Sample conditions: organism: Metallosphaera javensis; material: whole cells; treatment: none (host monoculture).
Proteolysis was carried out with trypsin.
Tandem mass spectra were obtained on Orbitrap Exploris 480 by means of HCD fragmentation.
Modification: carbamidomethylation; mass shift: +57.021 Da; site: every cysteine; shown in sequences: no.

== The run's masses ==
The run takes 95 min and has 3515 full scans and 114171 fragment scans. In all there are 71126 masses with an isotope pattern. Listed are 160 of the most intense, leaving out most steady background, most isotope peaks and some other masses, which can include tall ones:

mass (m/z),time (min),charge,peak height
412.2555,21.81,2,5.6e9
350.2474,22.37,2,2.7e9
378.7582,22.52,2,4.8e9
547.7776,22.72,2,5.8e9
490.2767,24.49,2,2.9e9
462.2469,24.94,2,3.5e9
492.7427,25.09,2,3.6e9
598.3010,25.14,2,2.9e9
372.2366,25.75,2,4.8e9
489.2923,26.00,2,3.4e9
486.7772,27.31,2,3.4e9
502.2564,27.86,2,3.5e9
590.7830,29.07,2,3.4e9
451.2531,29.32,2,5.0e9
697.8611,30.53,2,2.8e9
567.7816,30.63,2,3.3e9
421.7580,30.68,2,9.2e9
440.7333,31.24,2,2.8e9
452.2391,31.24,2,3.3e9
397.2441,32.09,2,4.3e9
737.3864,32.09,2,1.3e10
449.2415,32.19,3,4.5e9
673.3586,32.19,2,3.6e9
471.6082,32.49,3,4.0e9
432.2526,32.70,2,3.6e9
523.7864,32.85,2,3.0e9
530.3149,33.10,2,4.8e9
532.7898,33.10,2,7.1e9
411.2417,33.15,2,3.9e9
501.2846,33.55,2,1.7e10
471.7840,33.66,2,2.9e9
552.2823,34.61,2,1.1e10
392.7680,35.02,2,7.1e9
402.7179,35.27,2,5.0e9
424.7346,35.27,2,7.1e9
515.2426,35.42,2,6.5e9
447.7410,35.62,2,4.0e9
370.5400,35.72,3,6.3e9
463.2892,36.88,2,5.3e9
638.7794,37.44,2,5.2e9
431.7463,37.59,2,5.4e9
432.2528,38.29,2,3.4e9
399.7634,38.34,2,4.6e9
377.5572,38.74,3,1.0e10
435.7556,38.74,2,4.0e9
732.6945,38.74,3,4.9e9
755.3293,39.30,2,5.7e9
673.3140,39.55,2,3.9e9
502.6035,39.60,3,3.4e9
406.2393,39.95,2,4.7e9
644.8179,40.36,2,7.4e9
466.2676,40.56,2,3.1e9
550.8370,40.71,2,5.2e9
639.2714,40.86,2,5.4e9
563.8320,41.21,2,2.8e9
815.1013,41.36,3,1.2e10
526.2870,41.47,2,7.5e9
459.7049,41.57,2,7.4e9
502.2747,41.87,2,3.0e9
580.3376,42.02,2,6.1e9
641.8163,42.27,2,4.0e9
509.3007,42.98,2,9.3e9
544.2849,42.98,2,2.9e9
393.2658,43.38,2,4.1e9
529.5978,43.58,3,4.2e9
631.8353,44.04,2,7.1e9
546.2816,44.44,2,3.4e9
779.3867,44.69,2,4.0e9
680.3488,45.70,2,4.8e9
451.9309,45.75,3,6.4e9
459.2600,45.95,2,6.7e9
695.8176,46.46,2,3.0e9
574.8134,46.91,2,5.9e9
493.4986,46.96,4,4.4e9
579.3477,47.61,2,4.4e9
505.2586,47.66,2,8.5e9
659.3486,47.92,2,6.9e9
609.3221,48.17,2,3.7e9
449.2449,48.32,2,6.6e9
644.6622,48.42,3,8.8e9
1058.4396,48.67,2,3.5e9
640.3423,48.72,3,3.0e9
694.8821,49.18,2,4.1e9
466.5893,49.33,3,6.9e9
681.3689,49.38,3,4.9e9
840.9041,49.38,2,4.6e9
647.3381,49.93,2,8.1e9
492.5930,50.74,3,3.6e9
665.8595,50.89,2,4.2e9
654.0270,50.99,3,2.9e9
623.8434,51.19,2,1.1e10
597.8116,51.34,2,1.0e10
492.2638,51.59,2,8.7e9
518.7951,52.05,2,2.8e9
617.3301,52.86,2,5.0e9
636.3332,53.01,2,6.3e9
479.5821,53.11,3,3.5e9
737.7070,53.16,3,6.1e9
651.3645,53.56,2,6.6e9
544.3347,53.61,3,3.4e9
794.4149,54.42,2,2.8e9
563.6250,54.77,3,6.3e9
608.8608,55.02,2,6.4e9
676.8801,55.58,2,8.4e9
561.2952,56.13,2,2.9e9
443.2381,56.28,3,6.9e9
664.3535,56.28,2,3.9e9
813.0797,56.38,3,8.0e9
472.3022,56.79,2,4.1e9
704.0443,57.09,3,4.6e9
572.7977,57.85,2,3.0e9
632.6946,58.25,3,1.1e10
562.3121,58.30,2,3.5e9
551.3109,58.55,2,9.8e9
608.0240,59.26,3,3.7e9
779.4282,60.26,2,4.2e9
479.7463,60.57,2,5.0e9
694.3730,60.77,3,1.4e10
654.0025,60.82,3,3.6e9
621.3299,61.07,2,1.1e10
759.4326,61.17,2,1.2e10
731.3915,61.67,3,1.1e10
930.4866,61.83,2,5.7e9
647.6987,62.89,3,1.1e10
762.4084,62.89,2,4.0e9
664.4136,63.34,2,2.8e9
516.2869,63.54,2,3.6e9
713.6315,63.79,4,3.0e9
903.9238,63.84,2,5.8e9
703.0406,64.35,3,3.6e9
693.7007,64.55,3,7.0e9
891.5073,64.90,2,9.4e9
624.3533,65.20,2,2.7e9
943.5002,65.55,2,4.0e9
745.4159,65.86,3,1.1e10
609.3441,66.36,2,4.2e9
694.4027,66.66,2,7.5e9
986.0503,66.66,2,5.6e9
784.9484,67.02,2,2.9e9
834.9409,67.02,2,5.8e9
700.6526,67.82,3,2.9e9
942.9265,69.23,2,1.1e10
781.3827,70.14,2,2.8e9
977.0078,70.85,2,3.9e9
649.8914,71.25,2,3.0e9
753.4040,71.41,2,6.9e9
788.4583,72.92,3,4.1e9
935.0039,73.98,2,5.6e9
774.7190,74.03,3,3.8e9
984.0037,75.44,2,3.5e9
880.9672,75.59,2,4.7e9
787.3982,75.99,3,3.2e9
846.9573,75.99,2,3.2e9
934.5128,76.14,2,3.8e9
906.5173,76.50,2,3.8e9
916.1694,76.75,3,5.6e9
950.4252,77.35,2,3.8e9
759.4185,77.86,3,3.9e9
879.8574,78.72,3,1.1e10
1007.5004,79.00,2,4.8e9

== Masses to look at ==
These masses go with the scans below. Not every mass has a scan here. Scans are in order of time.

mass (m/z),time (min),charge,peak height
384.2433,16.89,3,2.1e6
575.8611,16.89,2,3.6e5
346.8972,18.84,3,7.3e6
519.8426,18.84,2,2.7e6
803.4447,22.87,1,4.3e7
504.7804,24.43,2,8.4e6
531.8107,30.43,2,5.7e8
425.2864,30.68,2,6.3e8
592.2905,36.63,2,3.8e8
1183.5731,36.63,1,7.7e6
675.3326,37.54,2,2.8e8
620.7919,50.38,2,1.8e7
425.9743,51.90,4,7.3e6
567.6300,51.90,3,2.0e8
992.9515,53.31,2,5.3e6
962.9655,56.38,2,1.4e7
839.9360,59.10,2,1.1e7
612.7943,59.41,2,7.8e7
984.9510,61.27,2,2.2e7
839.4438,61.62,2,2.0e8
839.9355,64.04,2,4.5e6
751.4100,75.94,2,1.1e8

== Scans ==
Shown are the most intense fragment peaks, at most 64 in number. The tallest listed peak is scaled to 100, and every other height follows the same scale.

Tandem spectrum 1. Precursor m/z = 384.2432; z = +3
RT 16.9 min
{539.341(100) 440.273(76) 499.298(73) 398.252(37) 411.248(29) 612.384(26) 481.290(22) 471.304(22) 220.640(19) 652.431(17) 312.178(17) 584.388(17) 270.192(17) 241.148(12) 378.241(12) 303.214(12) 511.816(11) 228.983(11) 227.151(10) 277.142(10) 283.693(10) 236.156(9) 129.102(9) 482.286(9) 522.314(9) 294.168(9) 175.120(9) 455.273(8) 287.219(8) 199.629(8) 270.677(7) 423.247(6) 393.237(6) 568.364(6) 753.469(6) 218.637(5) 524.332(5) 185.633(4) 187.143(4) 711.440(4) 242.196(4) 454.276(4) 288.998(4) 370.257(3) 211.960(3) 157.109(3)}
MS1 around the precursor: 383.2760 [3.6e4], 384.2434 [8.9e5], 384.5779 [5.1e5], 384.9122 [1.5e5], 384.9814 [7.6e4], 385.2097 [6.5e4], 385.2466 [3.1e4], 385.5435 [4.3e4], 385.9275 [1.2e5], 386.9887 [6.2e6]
Best candidate: RLQTIVHRK (prob. 0.99)
Fragment assignments:
  303.21 y2
  440.27 y3
  220.64 y3²⁺
  539.34 y4
  652.43 y5
  753.47 y6
  270.19 b2
  398.25 b3
  199.63 b3²⁺
  499.30 b4
  612.38 b5
  129.10 y1-H2O
  423.25 y3-NH3
  522.31 y4-NH3
  481.29 b4-H2O
  241.15 b4-H2O²⁺
  242.20 a2
  370.26 a3
  471.30 a4
  584.39 a5
  378.24 p-H2O³⁺
  294.17 int HR
  393.24 int VHR

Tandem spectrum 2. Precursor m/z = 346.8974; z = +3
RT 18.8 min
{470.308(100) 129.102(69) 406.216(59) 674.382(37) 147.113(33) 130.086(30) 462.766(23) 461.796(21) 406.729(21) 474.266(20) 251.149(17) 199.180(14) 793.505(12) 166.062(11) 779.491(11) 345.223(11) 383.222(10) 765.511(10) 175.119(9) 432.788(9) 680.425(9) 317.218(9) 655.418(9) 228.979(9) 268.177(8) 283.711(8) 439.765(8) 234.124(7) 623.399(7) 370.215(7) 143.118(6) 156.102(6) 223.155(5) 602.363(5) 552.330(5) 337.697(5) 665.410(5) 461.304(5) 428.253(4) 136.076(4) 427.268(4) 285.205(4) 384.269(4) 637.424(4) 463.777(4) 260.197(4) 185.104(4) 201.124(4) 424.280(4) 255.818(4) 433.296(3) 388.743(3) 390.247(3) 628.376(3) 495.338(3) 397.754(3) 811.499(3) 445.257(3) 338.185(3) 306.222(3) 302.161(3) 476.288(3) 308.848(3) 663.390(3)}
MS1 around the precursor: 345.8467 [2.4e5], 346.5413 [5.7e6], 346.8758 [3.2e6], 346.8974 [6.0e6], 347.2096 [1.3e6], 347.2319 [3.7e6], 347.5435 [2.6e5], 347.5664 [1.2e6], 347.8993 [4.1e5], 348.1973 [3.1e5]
Best candidate: VKRPLQGLK (prob. 0.99)
Fragment assignments:
  147.11 y1
  260.20 y2
  317.22 y3
  655.42 y6
  470.31 y8²⁺
  384.27 b3
  779.49 b7
  390.25 b7²⁺
  129.10 y1-H2O
  130.09 y1-NH3
  427.27 y4-H2O
  428.25 y4-NH3
  461.80 y8-NH3²⁺
  495.34 int KRPL

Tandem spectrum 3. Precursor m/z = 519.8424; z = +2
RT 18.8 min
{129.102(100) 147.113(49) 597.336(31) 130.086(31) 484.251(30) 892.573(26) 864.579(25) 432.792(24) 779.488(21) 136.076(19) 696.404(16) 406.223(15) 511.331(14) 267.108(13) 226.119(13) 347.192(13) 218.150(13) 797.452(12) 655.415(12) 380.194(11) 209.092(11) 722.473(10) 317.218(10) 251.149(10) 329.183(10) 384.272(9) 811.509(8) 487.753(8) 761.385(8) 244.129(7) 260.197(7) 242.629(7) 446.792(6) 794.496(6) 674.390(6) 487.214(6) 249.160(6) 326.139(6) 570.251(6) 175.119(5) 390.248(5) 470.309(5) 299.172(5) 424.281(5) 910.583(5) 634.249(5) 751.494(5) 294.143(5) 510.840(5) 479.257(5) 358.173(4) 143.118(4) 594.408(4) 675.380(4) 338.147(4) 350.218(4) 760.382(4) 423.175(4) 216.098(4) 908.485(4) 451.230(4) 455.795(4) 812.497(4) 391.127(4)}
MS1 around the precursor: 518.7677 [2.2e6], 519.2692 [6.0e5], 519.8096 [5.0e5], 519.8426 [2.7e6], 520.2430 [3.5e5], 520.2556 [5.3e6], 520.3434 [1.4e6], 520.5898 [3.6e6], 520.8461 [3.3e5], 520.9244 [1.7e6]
Same neutral mass as scan 2, at another charge and at about the same time. Recurring here: scan 2's b3, b7, b7²⁺, y1, y2, y3, y6 and y8²⁺.
Best candidate: VKRPLQGLK (prob. 0.99)
Fragment assignments:
  147.11 y1
  260.20 y2
  317.22 y3
  655.42 y6
  811.51 y7
  470.31 y8²⁺
  384.27 b3
  594.41 b5
  722.47 b6
  779.49 b7
  390.25 b7²⁺
  892.57 b8
  446.79 b8²⁺
  129.10 y1-H2O
  130.09 y1-NH3
  751.49 a7
  864.58 a8
  510.84 p-H2O²⁺
  511.33 p-NH3²⁺
  299.17 int LQG

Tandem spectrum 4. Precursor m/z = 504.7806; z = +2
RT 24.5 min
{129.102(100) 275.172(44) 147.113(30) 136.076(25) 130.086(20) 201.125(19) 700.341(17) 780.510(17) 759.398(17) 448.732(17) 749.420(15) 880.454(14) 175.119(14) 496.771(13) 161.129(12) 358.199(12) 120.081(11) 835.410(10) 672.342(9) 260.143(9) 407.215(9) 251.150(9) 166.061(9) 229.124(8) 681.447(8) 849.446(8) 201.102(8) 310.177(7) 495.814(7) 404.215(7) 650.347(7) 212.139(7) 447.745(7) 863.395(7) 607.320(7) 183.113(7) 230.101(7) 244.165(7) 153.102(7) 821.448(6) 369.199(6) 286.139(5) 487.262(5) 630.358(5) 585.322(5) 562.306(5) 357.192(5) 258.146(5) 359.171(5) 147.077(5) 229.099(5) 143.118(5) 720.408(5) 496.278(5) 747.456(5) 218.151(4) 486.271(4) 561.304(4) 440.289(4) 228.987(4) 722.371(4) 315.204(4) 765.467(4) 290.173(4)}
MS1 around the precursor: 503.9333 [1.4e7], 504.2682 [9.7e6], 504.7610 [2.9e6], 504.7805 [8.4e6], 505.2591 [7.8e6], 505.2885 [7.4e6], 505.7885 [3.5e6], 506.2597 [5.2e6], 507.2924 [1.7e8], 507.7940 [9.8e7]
Best candidate: KMVFVEGAK (prob. 0.99)
Fragment assignments:
  147.11 y1
  218.15 y2
  275.17 y3
  404.22 y4
  650.35 y6
  749.42 y7
  880.45 y8
  260.14 b2
  129.10 y1-H2O
  130.09 y1-NH3
  201.13 y2-NH3
  258.15 y3-NH3
  286.14 int VEG
  120.08 imm(F)

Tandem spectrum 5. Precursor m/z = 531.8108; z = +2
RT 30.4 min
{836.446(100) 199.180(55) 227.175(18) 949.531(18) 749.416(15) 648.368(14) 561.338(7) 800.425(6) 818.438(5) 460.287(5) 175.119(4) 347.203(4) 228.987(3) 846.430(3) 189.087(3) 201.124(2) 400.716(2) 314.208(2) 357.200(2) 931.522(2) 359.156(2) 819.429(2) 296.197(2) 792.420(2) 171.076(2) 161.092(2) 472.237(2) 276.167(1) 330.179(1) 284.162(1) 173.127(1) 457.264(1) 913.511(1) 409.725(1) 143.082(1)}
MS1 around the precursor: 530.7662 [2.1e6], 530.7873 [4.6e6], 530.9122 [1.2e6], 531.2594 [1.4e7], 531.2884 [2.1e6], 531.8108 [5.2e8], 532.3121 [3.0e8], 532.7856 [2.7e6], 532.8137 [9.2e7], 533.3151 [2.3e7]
Best candidate: ILSTSTIATR (prob. 0.99)
Fragment assignments:
  175.12 y1
  276.17 y2
  347.20 y3
  460.29 y4
  561.34 y5
  648.37 y6
  749.42 y7
  836.45 y8
  949.53 y9
  227.18 b2
  314.21 b3
  330.18 y3-NH3
  818.44 y8-H2O
  409.73 y8-H2O²⁺
  931.52 y9-H2O
  296.20 b3-H2O
  199.18 a2
  161.09 int ST-CO
  171.08 int ST-H2O
  173.13 int LS-CO
  189.09 int ST
  201.12 int LS

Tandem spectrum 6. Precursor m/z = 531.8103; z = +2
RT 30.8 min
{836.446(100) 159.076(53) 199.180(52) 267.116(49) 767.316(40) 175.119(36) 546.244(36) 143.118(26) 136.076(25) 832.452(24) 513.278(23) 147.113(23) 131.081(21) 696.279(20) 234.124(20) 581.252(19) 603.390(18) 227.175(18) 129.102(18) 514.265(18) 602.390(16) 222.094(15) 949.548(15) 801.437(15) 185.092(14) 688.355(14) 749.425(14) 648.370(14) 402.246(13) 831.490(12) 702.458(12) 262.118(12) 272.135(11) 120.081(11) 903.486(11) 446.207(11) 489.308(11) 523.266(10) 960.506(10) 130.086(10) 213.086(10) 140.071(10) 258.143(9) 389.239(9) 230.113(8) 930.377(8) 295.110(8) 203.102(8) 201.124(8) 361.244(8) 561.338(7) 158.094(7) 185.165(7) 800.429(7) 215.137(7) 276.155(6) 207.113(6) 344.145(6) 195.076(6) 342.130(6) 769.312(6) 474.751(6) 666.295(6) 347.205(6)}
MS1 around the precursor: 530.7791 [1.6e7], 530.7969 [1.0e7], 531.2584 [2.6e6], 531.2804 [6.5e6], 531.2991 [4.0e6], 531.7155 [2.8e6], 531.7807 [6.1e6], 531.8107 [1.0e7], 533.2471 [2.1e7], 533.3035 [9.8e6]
Same precursor as scan 5 and at about the same time. The peaks in common include scan 5's b2, y1, y3, y5, y6, y7, y8 and y9.
Best candidate: ILSTSTIATR (prob. 0.99)
Fragment assignments:
  175.12 y1
  347.21 y3
  561.34 y5
  648.37 y6
  749.43 y7
  836.45 y8
  949.55 y9
  227.18 b2
  158.09 y1-NH3
  199.18 a2

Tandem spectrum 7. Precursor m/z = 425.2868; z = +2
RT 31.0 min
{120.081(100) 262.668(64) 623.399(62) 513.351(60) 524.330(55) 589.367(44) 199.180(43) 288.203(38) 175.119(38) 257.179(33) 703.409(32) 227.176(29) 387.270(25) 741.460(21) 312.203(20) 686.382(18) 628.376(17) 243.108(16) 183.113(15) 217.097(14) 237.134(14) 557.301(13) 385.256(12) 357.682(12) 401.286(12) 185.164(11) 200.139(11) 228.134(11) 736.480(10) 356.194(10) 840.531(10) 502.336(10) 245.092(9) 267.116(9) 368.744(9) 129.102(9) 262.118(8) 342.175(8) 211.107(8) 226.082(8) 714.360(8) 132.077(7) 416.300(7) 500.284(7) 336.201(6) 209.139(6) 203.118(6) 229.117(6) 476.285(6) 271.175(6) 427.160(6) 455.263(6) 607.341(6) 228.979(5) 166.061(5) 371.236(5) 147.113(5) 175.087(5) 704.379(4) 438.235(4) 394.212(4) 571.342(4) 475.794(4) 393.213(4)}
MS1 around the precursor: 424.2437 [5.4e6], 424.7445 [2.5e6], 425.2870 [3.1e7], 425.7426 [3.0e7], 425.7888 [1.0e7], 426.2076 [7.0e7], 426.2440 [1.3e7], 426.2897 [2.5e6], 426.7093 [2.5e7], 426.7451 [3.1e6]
Best candidate: LLVHVLR (prob. 0.98)
Fragment assignments:
  175.12 y1
  288.20 y2
  387.27 y3
  524.33 y4
  262.67 y4²⁺
  623.40 y5
  312.20 y5²⁺
  736.48 y6
  368.74 y6²⁺
  227.18 b2
  271.18 y2-NH3
  199.18 a2
  336.20 int VHV

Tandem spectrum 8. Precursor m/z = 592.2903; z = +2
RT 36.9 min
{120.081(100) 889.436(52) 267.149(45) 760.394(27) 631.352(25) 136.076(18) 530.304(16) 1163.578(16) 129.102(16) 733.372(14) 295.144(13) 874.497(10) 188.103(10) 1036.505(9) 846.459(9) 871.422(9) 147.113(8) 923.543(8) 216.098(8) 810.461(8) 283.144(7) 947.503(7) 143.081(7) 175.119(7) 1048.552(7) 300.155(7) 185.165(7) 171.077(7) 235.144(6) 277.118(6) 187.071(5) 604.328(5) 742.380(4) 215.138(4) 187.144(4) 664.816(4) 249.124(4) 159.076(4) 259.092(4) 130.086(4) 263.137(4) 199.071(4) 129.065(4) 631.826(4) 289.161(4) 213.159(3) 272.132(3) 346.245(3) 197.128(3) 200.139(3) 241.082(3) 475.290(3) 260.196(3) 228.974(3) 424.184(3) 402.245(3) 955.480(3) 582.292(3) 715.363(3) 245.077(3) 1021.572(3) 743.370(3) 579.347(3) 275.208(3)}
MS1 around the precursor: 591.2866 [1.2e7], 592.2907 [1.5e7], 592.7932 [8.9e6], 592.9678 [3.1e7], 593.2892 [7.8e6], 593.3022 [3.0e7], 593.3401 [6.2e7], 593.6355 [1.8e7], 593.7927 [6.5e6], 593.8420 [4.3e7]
Best candidate: FFEETGAINR (prob. 0.99)
Fragment assignments:
  175.12 y1
  289.16 y2
  402.25 y3
  530.30 y5
  631.35 y6
  760.39 y7
  889.44 y8
  1036.51 y9
  295.14 b2
  424.18 b3
  272.13 y2-NH3
  742.38 y7-H2O
  743.37 y7-NH3
  871.42 y8-H2O
  267.15 a2
  129.07 int GA
  159.08 int TG
  241.08 int EE-H2O
  249.12 int FE-CO
  259.09 int EE
  277.12 int FE
  120.08 imm(F)
Probable co-eluting peptide: NTGELVDTTIEEEAKK (3+, m/z 592.97): y1 147.11, b2 216.10, y2 275.21, y3 346.25, y4 475.29, y5 604.33, y6 733.37, y7 846.46, y8 947.50, y9 1048.55, y10 1163.58

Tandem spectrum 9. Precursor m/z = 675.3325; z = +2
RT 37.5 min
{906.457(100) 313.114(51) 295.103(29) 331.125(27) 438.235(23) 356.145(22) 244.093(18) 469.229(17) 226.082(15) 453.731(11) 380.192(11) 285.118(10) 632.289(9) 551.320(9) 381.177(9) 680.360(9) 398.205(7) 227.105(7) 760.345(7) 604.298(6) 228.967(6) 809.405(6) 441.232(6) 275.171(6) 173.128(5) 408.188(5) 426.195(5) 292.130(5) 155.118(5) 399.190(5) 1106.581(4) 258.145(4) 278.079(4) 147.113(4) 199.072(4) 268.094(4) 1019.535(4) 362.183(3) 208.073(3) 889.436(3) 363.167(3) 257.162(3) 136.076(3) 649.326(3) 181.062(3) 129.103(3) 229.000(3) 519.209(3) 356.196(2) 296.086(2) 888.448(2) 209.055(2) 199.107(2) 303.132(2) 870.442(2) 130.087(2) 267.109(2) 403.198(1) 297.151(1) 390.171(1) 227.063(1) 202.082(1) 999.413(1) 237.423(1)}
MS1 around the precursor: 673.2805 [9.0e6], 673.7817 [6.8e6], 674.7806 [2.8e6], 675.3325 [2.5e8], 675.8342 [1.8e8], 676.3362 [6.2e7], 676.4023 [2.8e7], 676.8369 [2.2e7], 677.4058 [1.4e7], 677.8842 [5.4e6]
Best candidate: unknown

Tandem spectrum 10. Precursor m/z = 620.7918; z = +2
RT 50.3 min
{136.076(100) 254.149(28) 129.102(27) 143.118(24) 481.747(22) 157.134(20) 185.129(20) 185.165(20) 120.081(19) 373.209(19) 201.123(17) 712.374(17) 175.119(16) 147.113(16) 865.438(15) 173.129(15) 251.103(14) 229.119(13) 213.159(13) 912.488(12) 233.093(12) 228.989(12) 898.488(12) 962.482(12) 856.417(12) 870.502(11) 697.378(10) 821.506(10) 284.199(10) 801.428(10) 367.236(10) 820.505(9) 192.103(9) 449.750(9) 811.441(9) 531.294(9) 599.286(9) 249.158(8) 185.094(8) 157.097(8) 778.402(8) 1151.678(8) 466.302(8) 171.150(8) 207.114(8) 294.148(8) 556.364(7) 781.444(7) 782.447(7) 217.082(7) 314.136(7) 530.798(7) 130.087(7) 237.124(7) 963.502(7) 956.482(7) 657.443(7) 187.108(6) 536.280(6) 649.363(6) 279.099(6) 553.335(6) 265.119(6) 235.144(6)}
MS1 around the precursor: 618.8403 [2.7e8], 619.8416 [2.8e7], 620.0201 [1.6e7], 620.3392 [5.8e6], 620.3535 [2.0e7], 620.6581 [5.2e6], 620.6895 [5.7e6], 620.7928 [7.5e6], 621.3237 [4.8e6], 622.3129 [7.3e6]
Best candidate: YDPSELLEM(+15.99)K (prob. 0.99)
Fragment assignments:
  147.11 y1
  294.15 y2
  536.28 y4
  649.36 y5
  778.40 y6
  865.44 y7
  962.48 y8
  481.75 y8²⁺
  279.10 b2
  129.10 y1-H2O
  130.09 y1-NH3
  898.49 y8-CH4SO
  449.75 y8-CH4SO²⁺
  251.10 a2
  314.14 int PSE
  136.08 imm(Y)

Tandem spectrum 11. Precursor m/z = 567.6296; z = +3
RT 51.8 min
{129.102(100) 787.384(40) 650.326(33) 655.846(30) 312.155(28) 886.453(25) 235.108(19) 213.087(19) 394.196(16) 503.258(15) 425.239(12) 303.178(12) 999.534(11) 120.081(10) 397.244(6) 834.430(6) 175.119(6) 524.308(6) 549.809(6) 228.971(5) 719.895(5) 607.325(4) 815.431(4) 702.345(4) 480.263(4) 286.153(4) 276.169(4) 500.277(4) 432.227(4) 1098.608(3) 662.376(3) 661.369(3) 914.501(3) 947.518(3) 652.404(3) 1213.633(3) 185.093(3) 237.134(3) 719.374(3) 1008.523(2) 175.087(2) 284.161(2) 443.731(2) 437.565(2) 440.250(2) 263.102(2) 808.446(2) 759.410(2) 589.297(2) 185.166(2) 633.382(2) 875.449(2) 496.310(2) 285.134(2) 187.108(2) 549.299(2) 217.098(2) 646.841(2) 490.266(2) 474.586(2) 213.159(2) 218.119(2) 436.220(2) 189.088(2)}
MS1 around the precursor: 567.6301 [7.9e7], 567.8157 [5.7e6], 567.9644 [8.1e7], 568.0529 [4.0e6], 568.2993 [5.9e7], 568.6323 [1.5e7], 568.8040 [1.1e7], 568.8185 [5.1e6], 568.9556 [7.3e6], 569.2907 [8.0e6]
Best candidate: DFKPDVIVHFAEQR (prob. 0.99)
Fragment assignments:
  175.12 y1
  303.18 y2
  503.26 y4
  650.33 y5
  787.38 y6
  394.20 y6²⁺
  886.45 y7
  443.73 y7²⁺
  999.53 y8
  500.28 y8²⁺
  1098.61 y9
  549.81 y9²⁺
  1213.63 y10
  607.33 y10²⁺
  655.85 y11²⁺
  437.57 y11³⁺
  719.90 y12²⁺
  480.26 y12³⁺
  263.10 b2
  702.35 b6
  815.43 b7
  914.50 b8
  286.15 y2-NH3
  646.84 y11-H2O²⁺
  235.11 a2
  185.09 int PD-CO
  185.17 int VI-CO
  213.09 int PD
  213.16 int VI
  237.13 int VH
  276.17 int FK
  285.13 int HF
  312.16 int PDV
  425.24 int PDVI
  440.25 int KPDV
  524.31 int PDVIV
  661.37 int PDVIVH
  120.08 imm(F)

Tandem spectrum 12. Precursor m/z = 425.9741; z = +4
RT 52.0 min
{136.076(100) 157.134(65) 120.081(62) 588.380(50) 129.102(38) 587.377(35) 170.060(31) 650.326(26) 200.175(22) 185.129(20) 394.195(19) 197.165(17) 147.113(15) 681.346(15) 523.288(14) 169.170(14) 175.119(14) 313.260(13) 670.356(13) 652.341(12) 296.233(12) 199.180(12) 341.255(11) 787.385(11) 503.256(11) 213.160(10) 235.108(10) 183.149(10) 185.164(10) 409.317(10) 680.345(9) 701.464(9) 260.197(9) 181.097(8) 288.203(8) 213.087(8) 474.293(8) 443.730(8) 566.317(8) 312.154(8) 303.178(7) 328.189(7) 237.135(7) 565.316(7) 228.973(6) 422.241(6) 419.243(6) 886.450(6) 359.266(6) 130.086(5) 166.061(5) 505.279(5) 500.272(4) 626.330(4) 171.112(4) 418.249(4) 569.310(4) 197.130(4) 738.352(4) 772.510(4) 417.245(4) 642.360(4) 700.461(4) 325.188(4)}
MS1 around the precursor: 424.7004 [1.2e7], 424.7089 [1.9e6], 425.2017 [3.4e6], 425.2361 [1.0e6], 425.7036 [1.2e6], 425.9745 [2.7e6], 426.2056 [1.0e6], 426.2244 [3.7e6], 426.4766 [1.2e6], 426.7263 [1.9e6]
Same neutral mass as scan 11, at another charge and at about the same time. Recurring here: scan 11's y2, y4, y5, y6, y6²⁺, y7, y7²⁺ and y8²⁺.
Best candidate: DFKPDVIVHFAEQR (prob. 0.99)
Fragment assignments:
  175.12 y1
  303.18 y2
  503.26 y4
  650.33 y5
  787.39 y6
  394.20 y6²⁺
  886.45 y7
  443.73 y7²⁺
  500.27 y8²⁺
  626.33 b11-H2O²⁺
  235.11 a2
  312.15 int PDV
  328.19 int DVI
  120.08 imm(F)

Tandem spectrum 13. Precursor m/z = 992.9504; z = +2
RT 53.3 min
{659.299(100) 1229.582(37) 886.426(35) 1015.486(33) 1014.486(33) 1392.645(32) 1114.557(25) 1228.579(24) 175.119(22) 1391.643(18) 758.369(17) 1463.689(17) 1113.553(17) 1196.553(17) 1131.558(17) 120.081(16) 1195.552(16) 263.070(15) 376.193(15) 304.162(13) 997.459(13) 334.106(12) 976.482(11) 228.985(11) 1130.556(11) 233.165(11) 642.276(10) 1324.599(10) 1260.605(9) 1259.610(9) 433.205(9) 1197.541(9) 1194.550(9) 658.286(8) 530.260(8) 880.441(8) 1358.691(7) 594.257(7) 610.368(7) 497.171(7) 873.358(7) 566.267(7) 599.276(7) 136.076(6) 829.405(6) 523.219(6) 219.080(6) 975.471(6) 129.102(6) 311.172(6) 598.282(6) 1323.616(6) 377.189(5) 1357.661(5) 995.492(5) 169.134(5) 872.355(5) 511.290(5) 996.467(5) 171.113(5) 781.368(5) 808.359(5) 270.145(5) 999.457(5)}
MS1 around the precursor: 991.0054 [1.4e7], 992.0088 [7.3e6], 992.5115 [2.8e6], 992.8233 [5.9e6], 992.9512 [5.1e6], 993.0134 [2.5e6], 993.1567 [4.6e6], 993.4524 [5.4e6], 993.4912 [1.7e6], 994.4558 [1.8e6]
Best candidate: FLDM(+15.99)AYEVQGAVPEEDR (prob. 0.65)
Fragment assignments:
  175.12 y1
  1228.58 y11
  1391.64 y12
  376.19 b3
  523.22 b4
  594.26 b5
  530.26 b5-CH4SO
  233.17 a2
  566.27 a5
  120.08 imm(F)
  136.08 imm(Y)

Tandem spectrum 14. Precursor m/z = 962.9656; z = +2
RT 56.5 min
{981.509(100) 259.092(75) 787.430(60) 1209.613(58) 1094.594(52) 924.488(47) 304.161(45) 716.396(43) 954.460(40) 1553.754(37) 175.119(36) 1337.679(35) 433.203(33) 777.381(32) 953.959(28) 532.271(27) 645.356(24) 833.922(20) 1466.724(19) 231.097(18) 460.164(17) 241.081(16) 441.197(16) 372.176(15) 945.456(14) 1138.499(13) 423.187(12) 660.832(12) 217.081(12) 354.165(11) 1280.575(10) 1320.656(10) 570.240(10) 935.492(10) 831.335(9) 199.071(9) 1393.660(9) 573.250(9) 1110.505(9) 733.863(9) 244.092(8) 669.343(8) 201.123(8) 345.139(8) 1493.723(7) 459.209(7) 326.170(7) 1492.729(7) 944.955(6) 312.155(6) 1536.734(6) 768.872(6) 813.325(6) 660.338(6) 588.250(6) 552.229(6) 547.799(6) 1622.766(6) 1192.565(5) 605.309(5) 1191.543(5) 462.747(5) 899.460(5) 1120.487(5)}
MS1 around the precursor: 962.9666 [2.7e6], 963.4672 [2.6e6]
Best candidate: EEISEQDLGHAALVEER (prob. 0.99)
Fragment assignments:
  175.12 y1
  304.16 y2
  433.20 y3
  532.27 y4
  645.36 y5
  716.40 y6
  787.43 y7
  924.49 y8
  462.75 y8²⁺
  981.51 y9
  1094.59 y10
  547.80 y10²⁺
  1209.61 y11
  605.31 y11²⁺
  1337.68 y12
  669.34 y12²⁺
  1466.72 y13
  733.86 y13²⁺
  1553.75 y14
  777.38 y14²⁺
  833.92 y15²⁺
  259.09 b2
  372.18 b3
  459.21 b4
  588.25 b5
  831.34 b7
  1138.50 b10
  1280.58 b12
  1393.66 b13
  1492.73 b14
  1320.66 y12-NH3
  660.34 y12-H2O²⁺
  660.83 y12-NH3²⁺
  1536.73 y14-NH3
  768.87 y14-NH3²⁺
  241.08 b2-H2O
  354.17 b3-H2O
  441.20 b4-H2O
  570.24 b5-H2O
  813.33 b7-H2O
  1120.49 b10-H2O
  231.10 a2
  1110.51 a10
  953.96 p-H2O²⁺
  199.07 int SE-H2O
  201.12 int IS
  217.08 int SE
  244.09 int QD
  345.14 int SEQ
  460.16 int SEQD
  954.46 p-H2O²⁺+i
  1493.72 b14+i

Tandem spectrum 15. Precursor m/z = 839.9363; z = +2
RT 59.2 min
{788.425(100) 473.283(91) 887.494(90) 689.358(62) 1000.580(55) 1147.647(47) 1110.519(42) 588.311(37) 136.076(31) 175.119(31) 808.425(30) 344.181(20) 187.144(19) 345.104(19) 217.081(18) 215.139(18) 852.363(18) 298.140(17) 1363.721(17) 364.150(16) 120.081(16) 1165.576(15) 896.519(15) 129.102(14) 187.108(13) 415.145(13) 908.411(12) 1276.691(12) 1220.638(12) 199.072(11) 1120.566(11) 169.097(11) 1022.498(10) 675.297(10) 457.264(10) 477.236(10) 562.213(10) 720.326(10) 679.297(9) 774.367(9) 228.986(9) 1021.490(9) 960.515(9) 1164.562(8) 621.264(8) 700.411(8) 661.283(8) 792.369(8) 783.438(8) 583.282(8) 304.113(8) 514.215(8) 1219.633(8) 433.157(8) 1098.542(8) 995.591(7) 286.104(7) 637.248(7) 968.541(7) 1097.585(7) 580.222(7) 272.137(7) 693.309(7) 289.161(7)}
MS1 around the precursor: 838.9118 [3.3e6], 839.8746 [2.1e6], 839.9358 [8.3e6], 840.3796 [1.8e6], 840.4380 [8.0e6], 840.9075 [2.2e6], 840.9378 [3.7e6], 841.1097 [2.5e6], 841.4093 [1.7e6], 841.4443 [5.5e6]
Best candidate: VSESEFLVVTN(+0.98)AINR (prob. 0.99)
Fragment assignments:
  175.12 y1
  289.16 y2
  473.28 y4
  588.31 y5
  689.36 y6
  788.43 y7
  887.49 y8
  1000.58 y9
  1147.65 y10
  1276.69 y11
  1363.72 y12
  187.11 b2
  679.30 b6
  272.14 y2-NH3
  169.10 b2-H2O
  298.14 b3-H2O
  514.22 b5-H2O
  661.28 b6-H2O
  774.37 b7-H2O
  199.07 int SE-H2O
  217.08 int SE
  286.10 int SES-H2O
  304.11 int SES
  364.15 int SEF
  433.16 int SESE
  477.24 int SEFL
  120.08 imm(F)

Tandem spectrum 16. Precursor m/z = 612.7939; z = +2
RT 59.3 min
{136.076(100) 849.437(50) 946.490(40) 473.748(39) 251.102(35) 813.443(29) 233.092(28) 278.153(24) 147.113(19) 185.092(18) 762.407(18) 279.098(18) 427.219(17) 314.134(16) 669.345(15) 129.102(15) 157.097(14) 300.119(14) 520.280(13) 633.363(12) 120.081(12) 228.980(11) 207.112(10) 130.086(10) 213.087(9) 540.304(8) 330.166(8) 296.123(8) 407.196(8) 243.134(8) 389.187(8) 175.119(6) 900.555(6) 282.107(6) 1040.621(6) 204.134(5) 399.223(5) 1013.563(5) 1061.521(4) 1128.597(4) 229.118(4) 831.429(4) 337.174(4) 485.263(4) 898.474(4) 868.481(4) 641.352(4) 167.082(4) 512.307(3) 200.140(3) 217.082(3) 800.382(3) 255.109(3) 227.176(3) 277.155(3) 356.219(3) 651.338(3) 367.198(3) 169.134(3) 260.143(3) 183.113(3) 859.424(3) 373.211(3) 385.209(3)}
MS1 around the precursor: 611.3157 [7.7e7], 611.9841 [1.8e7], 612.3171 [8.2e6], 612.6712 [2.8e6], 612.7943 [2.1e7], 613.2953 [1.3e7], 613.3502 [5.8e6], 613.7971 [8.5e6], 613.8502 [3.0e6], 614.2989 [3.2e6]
Relative to scan 10, the neutral mass is about 16.00 Da lighter. Recurring here: scan 10's b2 and y1. Moved by the same mass: scan 10's y2 to 278.15, y4 to 520.28, y5 to 633.36, y6 to 762.41, y7 to 849.44.
Best candidate: YDPSELLEMK (prob. 0.99)
Fragment assignments:
  147.11 y1
  278.15 y2
  407.20 y3
  520.28 y4
  633.36 y5
  762.41 y6
  849.44 y7
  946.49 y8
  473.75 y8²⁺
  1061.52 y9
  279.10 b2
  129.10 y1-H2O
  130.09 y1-NH3
  260.14 y2-H2O
  389.19 y3-H2O
  831.43 y7-H2O
  800.38 b7-H2O
  251.10 a2
  157.10 int PS-CO
  167.08 int PS-H2O
  185.09 int PS
  213.09 int DP
  217.08 int SE
  227.18 int LL
  243.13 int EL
  282.11 int DPS-H2O
  296.12 int PSE-H2O
  300.12 int DPS
  314.13 int PSE
  330.17 int SEL
  356.22 int ELL
  427.22 int PSEL
  485.26 int ELLE
  540.30 int PSELL
  669.35 int PSELLE
  136.08 imm(Y)

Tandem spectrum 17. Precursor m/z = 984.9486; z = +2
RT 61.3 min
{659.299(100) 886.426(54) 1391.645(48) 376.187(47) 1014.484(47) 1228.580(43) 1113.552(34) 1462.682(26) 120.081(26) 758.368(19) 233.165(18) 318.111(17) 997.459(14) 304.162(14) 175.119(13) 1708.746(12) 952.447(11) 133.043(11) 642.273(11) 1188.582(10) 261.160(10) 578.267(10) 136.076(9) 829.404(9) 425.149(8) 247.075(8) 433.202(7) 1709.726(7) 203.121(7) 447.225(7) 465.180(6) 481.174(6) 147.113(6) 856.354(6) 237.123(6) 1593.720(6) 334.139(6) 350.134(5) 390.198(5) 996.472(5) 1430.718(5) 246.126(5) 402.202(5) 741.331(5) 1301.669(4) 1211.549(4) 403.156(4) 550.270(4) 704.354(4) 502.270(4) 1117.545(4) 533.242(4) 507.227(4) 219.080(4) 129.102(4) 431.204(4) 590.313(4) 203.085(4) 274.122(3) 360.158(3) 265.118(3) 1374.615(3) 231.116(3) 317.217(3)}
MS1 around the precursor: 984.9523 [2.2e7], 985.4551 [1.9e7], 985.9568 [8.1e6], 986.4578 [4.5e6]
Best candidate: FLDMAYEVQGAVPEEDR (prob. 0.75)
Fragment assignments:
  175.12 y1
  550.27 y10²⁺
  1228.58 y11
  1391.65 y12
  1462.68 y13
  1593.72 y14
  1708.75 y15
  261.16 b2
  376.19 b3
  507.23 b4
  578.27 b5
  741.33 b6
  1211.55 y11-NH3
  1374.62 y12-NH3
  233.17 a2
  318.11 int DMA
  360.16 int LDM
  481.17 int DMAY
  120.08 imm(F)
  136.08 imm(Y)

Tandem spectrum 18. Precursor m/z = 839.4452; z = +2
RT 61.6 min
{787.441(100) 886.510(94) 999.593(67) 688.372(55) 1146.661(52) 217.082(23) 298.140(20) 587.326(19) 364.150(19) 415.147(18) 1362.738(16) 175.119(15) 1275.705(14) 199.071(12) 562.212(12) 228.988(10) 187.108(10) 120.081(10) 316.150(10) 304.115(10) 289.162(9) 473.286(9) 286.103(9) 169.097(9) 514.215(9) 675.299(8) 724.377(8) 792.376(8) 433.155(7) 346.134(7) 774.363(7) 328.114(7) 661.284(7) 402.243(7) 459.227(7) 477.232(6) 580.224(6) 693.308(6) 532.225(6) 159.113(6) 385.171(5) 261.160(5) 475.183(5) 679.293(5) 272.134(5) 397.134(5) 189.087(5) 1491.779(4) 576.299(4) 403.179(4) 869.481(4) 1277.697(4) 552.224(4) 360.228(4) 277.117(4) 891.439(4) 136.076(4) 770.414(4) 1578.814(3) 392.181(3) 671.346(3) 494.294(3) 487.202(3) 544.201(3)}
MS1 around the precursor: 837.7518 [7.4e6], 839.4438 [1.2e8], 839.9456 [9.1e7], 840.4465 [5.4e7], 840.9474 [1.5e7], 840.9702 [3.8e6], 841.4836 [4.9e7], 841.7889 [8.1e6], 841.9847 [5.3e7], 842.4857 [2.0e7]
Compared with scan 15, this peptide measures about 0.98 Da lighter. Shared peaks include that scan's b2, b6, y1, y2 and y4. Moved by the same mass: scan 15's y5 to 587.33, y6 to 688.37, y7 to 787.44, y8 to 886.51, y9 to 999.59.
Best candidate: VSESEFLVVTNAINR (prob. 0.99)
Fragment assignments:
  175.12 y1
  289.16 y2
  402.24 y3
  473.29 y4
  587.33 y5
  688.37 y6
  787.44 y7
  886.51 y8
  999.59 y9
  1146.66 y10
  1275.71 y11
  1362.74 y12
  1491.78 y13
  1578.81 y14
  187.11 b2
  316.15 b3
  403.18 b4
  532.23 b5
  679.29 b6
  792.38 b7
  891.44 b8
  272.13 y2-NH3
  671.35 y6-NH3
  770.41 y7-NH3
  869.48 y8-NH3
  169.10 b2-H2O
  298.14 b3-H2O
  385.17 b4-H2O
  514.22 b5-H2O
  661.28 b6-H2O
  774.36 b7-H2O
  159.11 a2
  189.09 int SE-CO
  199.07 int SE-H2O
  217.08 int SE
  261.16 int FL
  277.12 int EF
  286.10 int SES-H2O
  304.12 int SES
  360.23 int FLV
  364.15 int SEF
  433.16 int SESE
  477.23 int SEFL
  120.08 imm(F)

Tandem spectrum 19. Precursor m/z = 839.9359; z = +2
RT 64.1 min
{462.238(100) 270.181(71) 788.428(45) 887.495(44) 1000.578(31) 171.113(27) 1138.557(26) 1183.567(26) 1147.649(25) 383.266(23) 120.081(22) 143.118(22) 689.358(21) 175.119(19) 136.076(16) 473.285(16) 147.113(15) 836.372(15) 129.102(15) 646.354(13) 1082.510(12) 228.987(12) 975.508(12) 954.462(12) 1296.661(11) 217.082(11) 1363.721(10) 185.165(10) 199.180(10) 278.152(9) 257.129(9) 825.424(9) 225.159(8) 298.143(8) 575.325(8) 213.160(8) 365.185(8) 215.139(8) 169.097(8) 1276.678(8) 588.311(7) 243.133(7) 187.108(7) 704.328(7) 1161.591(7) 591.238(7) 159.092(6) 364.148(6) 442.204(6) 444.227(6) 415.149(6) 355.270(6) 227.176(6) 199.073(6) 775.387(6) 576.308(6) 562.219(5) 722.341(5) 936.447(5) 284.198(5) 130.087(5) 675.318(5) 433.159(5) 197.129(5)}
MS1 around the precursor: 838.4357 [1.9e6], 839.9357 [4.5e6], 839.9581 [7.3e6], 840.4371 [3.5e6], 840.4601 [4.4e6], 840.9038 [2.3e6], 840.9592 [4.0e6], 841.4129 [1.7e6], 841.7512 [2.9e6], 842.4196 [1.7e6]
Same precursor as scan 15, but 5 min later. Shared peaks include scan 15's y4, y5, y6, y7, y8, y9, y10 and y12.
Best candidate: VSESEFLVVTN(+0.98)AINR (prob. 0.95)
Fragment assignments:
  175.12 y1
  473.29 y4
  588.31 y5
  689.36 y6
  788.43 y7
  887.50 y8
  1000.58 y9
  1147.65 y10
  1363.72 y12
  187.11 b2
  169.10 b2-H2O
  298.14 b3-H2O
  364.15 int SEF
  433.16 int SESE
  120.08 imm(F)

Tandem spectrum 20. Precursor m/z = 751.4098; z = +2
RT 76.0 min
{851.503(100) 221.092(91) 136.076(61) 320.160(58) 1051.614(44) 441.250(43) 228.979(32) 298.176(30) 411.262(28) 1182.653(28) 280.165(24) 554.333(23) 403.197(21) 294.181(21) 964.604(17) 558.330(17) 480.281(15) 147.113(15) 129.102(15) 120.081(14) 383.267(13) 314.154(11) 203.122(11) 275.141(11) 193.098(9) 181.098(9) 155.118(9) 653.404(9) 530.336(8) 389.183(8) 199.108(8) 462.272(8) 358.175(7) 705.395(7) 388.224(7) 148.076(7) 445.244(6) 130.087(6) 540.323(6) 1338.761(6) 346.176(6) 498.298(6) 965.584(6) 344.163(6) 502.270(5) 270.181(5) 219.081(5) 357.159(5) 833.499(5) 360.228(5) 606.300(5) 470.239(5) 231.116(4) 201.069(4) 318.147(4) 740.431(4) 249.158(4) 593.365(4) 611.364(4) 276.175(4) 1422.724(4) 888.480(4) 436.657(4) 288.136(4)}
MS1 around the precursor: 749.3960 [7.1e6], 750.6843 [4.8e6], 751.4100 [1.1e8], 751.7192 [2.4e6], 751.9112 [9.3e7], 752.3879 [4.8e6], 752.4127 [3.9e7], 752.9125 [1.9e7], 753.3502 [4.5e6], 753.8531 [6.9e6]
Best candidate: YGVMSLPTVIFFK (prob. 0.99)
Fragment assignments:
  147.11 y1
  294.18 y2
  441.25 y3
  554.33 y4
  653.40 y5
  851.50 y7
  1051.61 y9
  1182.65 y10
  221.09 b2
  320.16 b3
  129.10 y1-H2O
  130.09 y1-NH3
  833.50 y7-H2O
  193.10 a2
  181.10 int PT-H2O
  199.11 int PT
  201.07 int MS-H2O
  203.12 int VM-CO
  219.08 int MS
  231.12 int VM
  280.17 int SLP-H2O
  288.14 int GVM
  298.18 int SLP
  318.15 int VMS
  360.23 int VIF
  411.26 int LPTV
  558.33 int PTVIF
  705.40 int PTVIFF
  120.08 imm(F)
  136.08 imm(Y)

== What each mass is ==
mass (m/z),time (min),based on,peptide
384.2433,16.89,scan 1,RLQTIVHRK
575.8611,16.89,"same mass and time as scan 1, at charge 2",RLQTIVHRK
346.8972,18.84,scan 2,VKRPLQGLK
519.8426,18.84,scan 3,VKRPLQGLK
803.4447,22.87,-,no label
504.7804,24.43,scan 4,KMVFVEGAK
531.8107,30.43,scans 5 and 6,ILSTSTIATR
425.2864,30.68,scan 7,LLVHVLR
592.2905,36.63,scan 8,FFEETGAINR
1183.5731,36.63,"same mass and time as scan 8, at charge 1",FFEETGAINR
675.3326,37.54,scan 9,no label
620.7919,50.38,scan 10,YDPSELLEM(+15.99)K
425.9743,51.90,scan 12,DFKPDVIVHFAEQR
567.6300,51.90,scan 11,DFKPDVIVHFAEQR
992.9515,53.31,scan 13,FLDM(+15.99)AYEVQGAVPEEDR (uncertain)
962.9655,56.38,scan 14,EEISEQDLGHAALVEER
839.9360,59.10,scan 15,VSESEFLVVTN(+0.98)AINR
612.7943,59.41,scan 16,YDPSELLEMK
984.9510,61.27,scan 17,FLDMAYEVQGAVPEEDR (uncertain)
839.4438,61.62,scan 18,VSESEFLVVTNAINR
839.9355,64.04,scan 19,VSESEFLVVTN(+0.98)AINR
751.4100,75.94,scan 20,YGVMSLPTVIFFK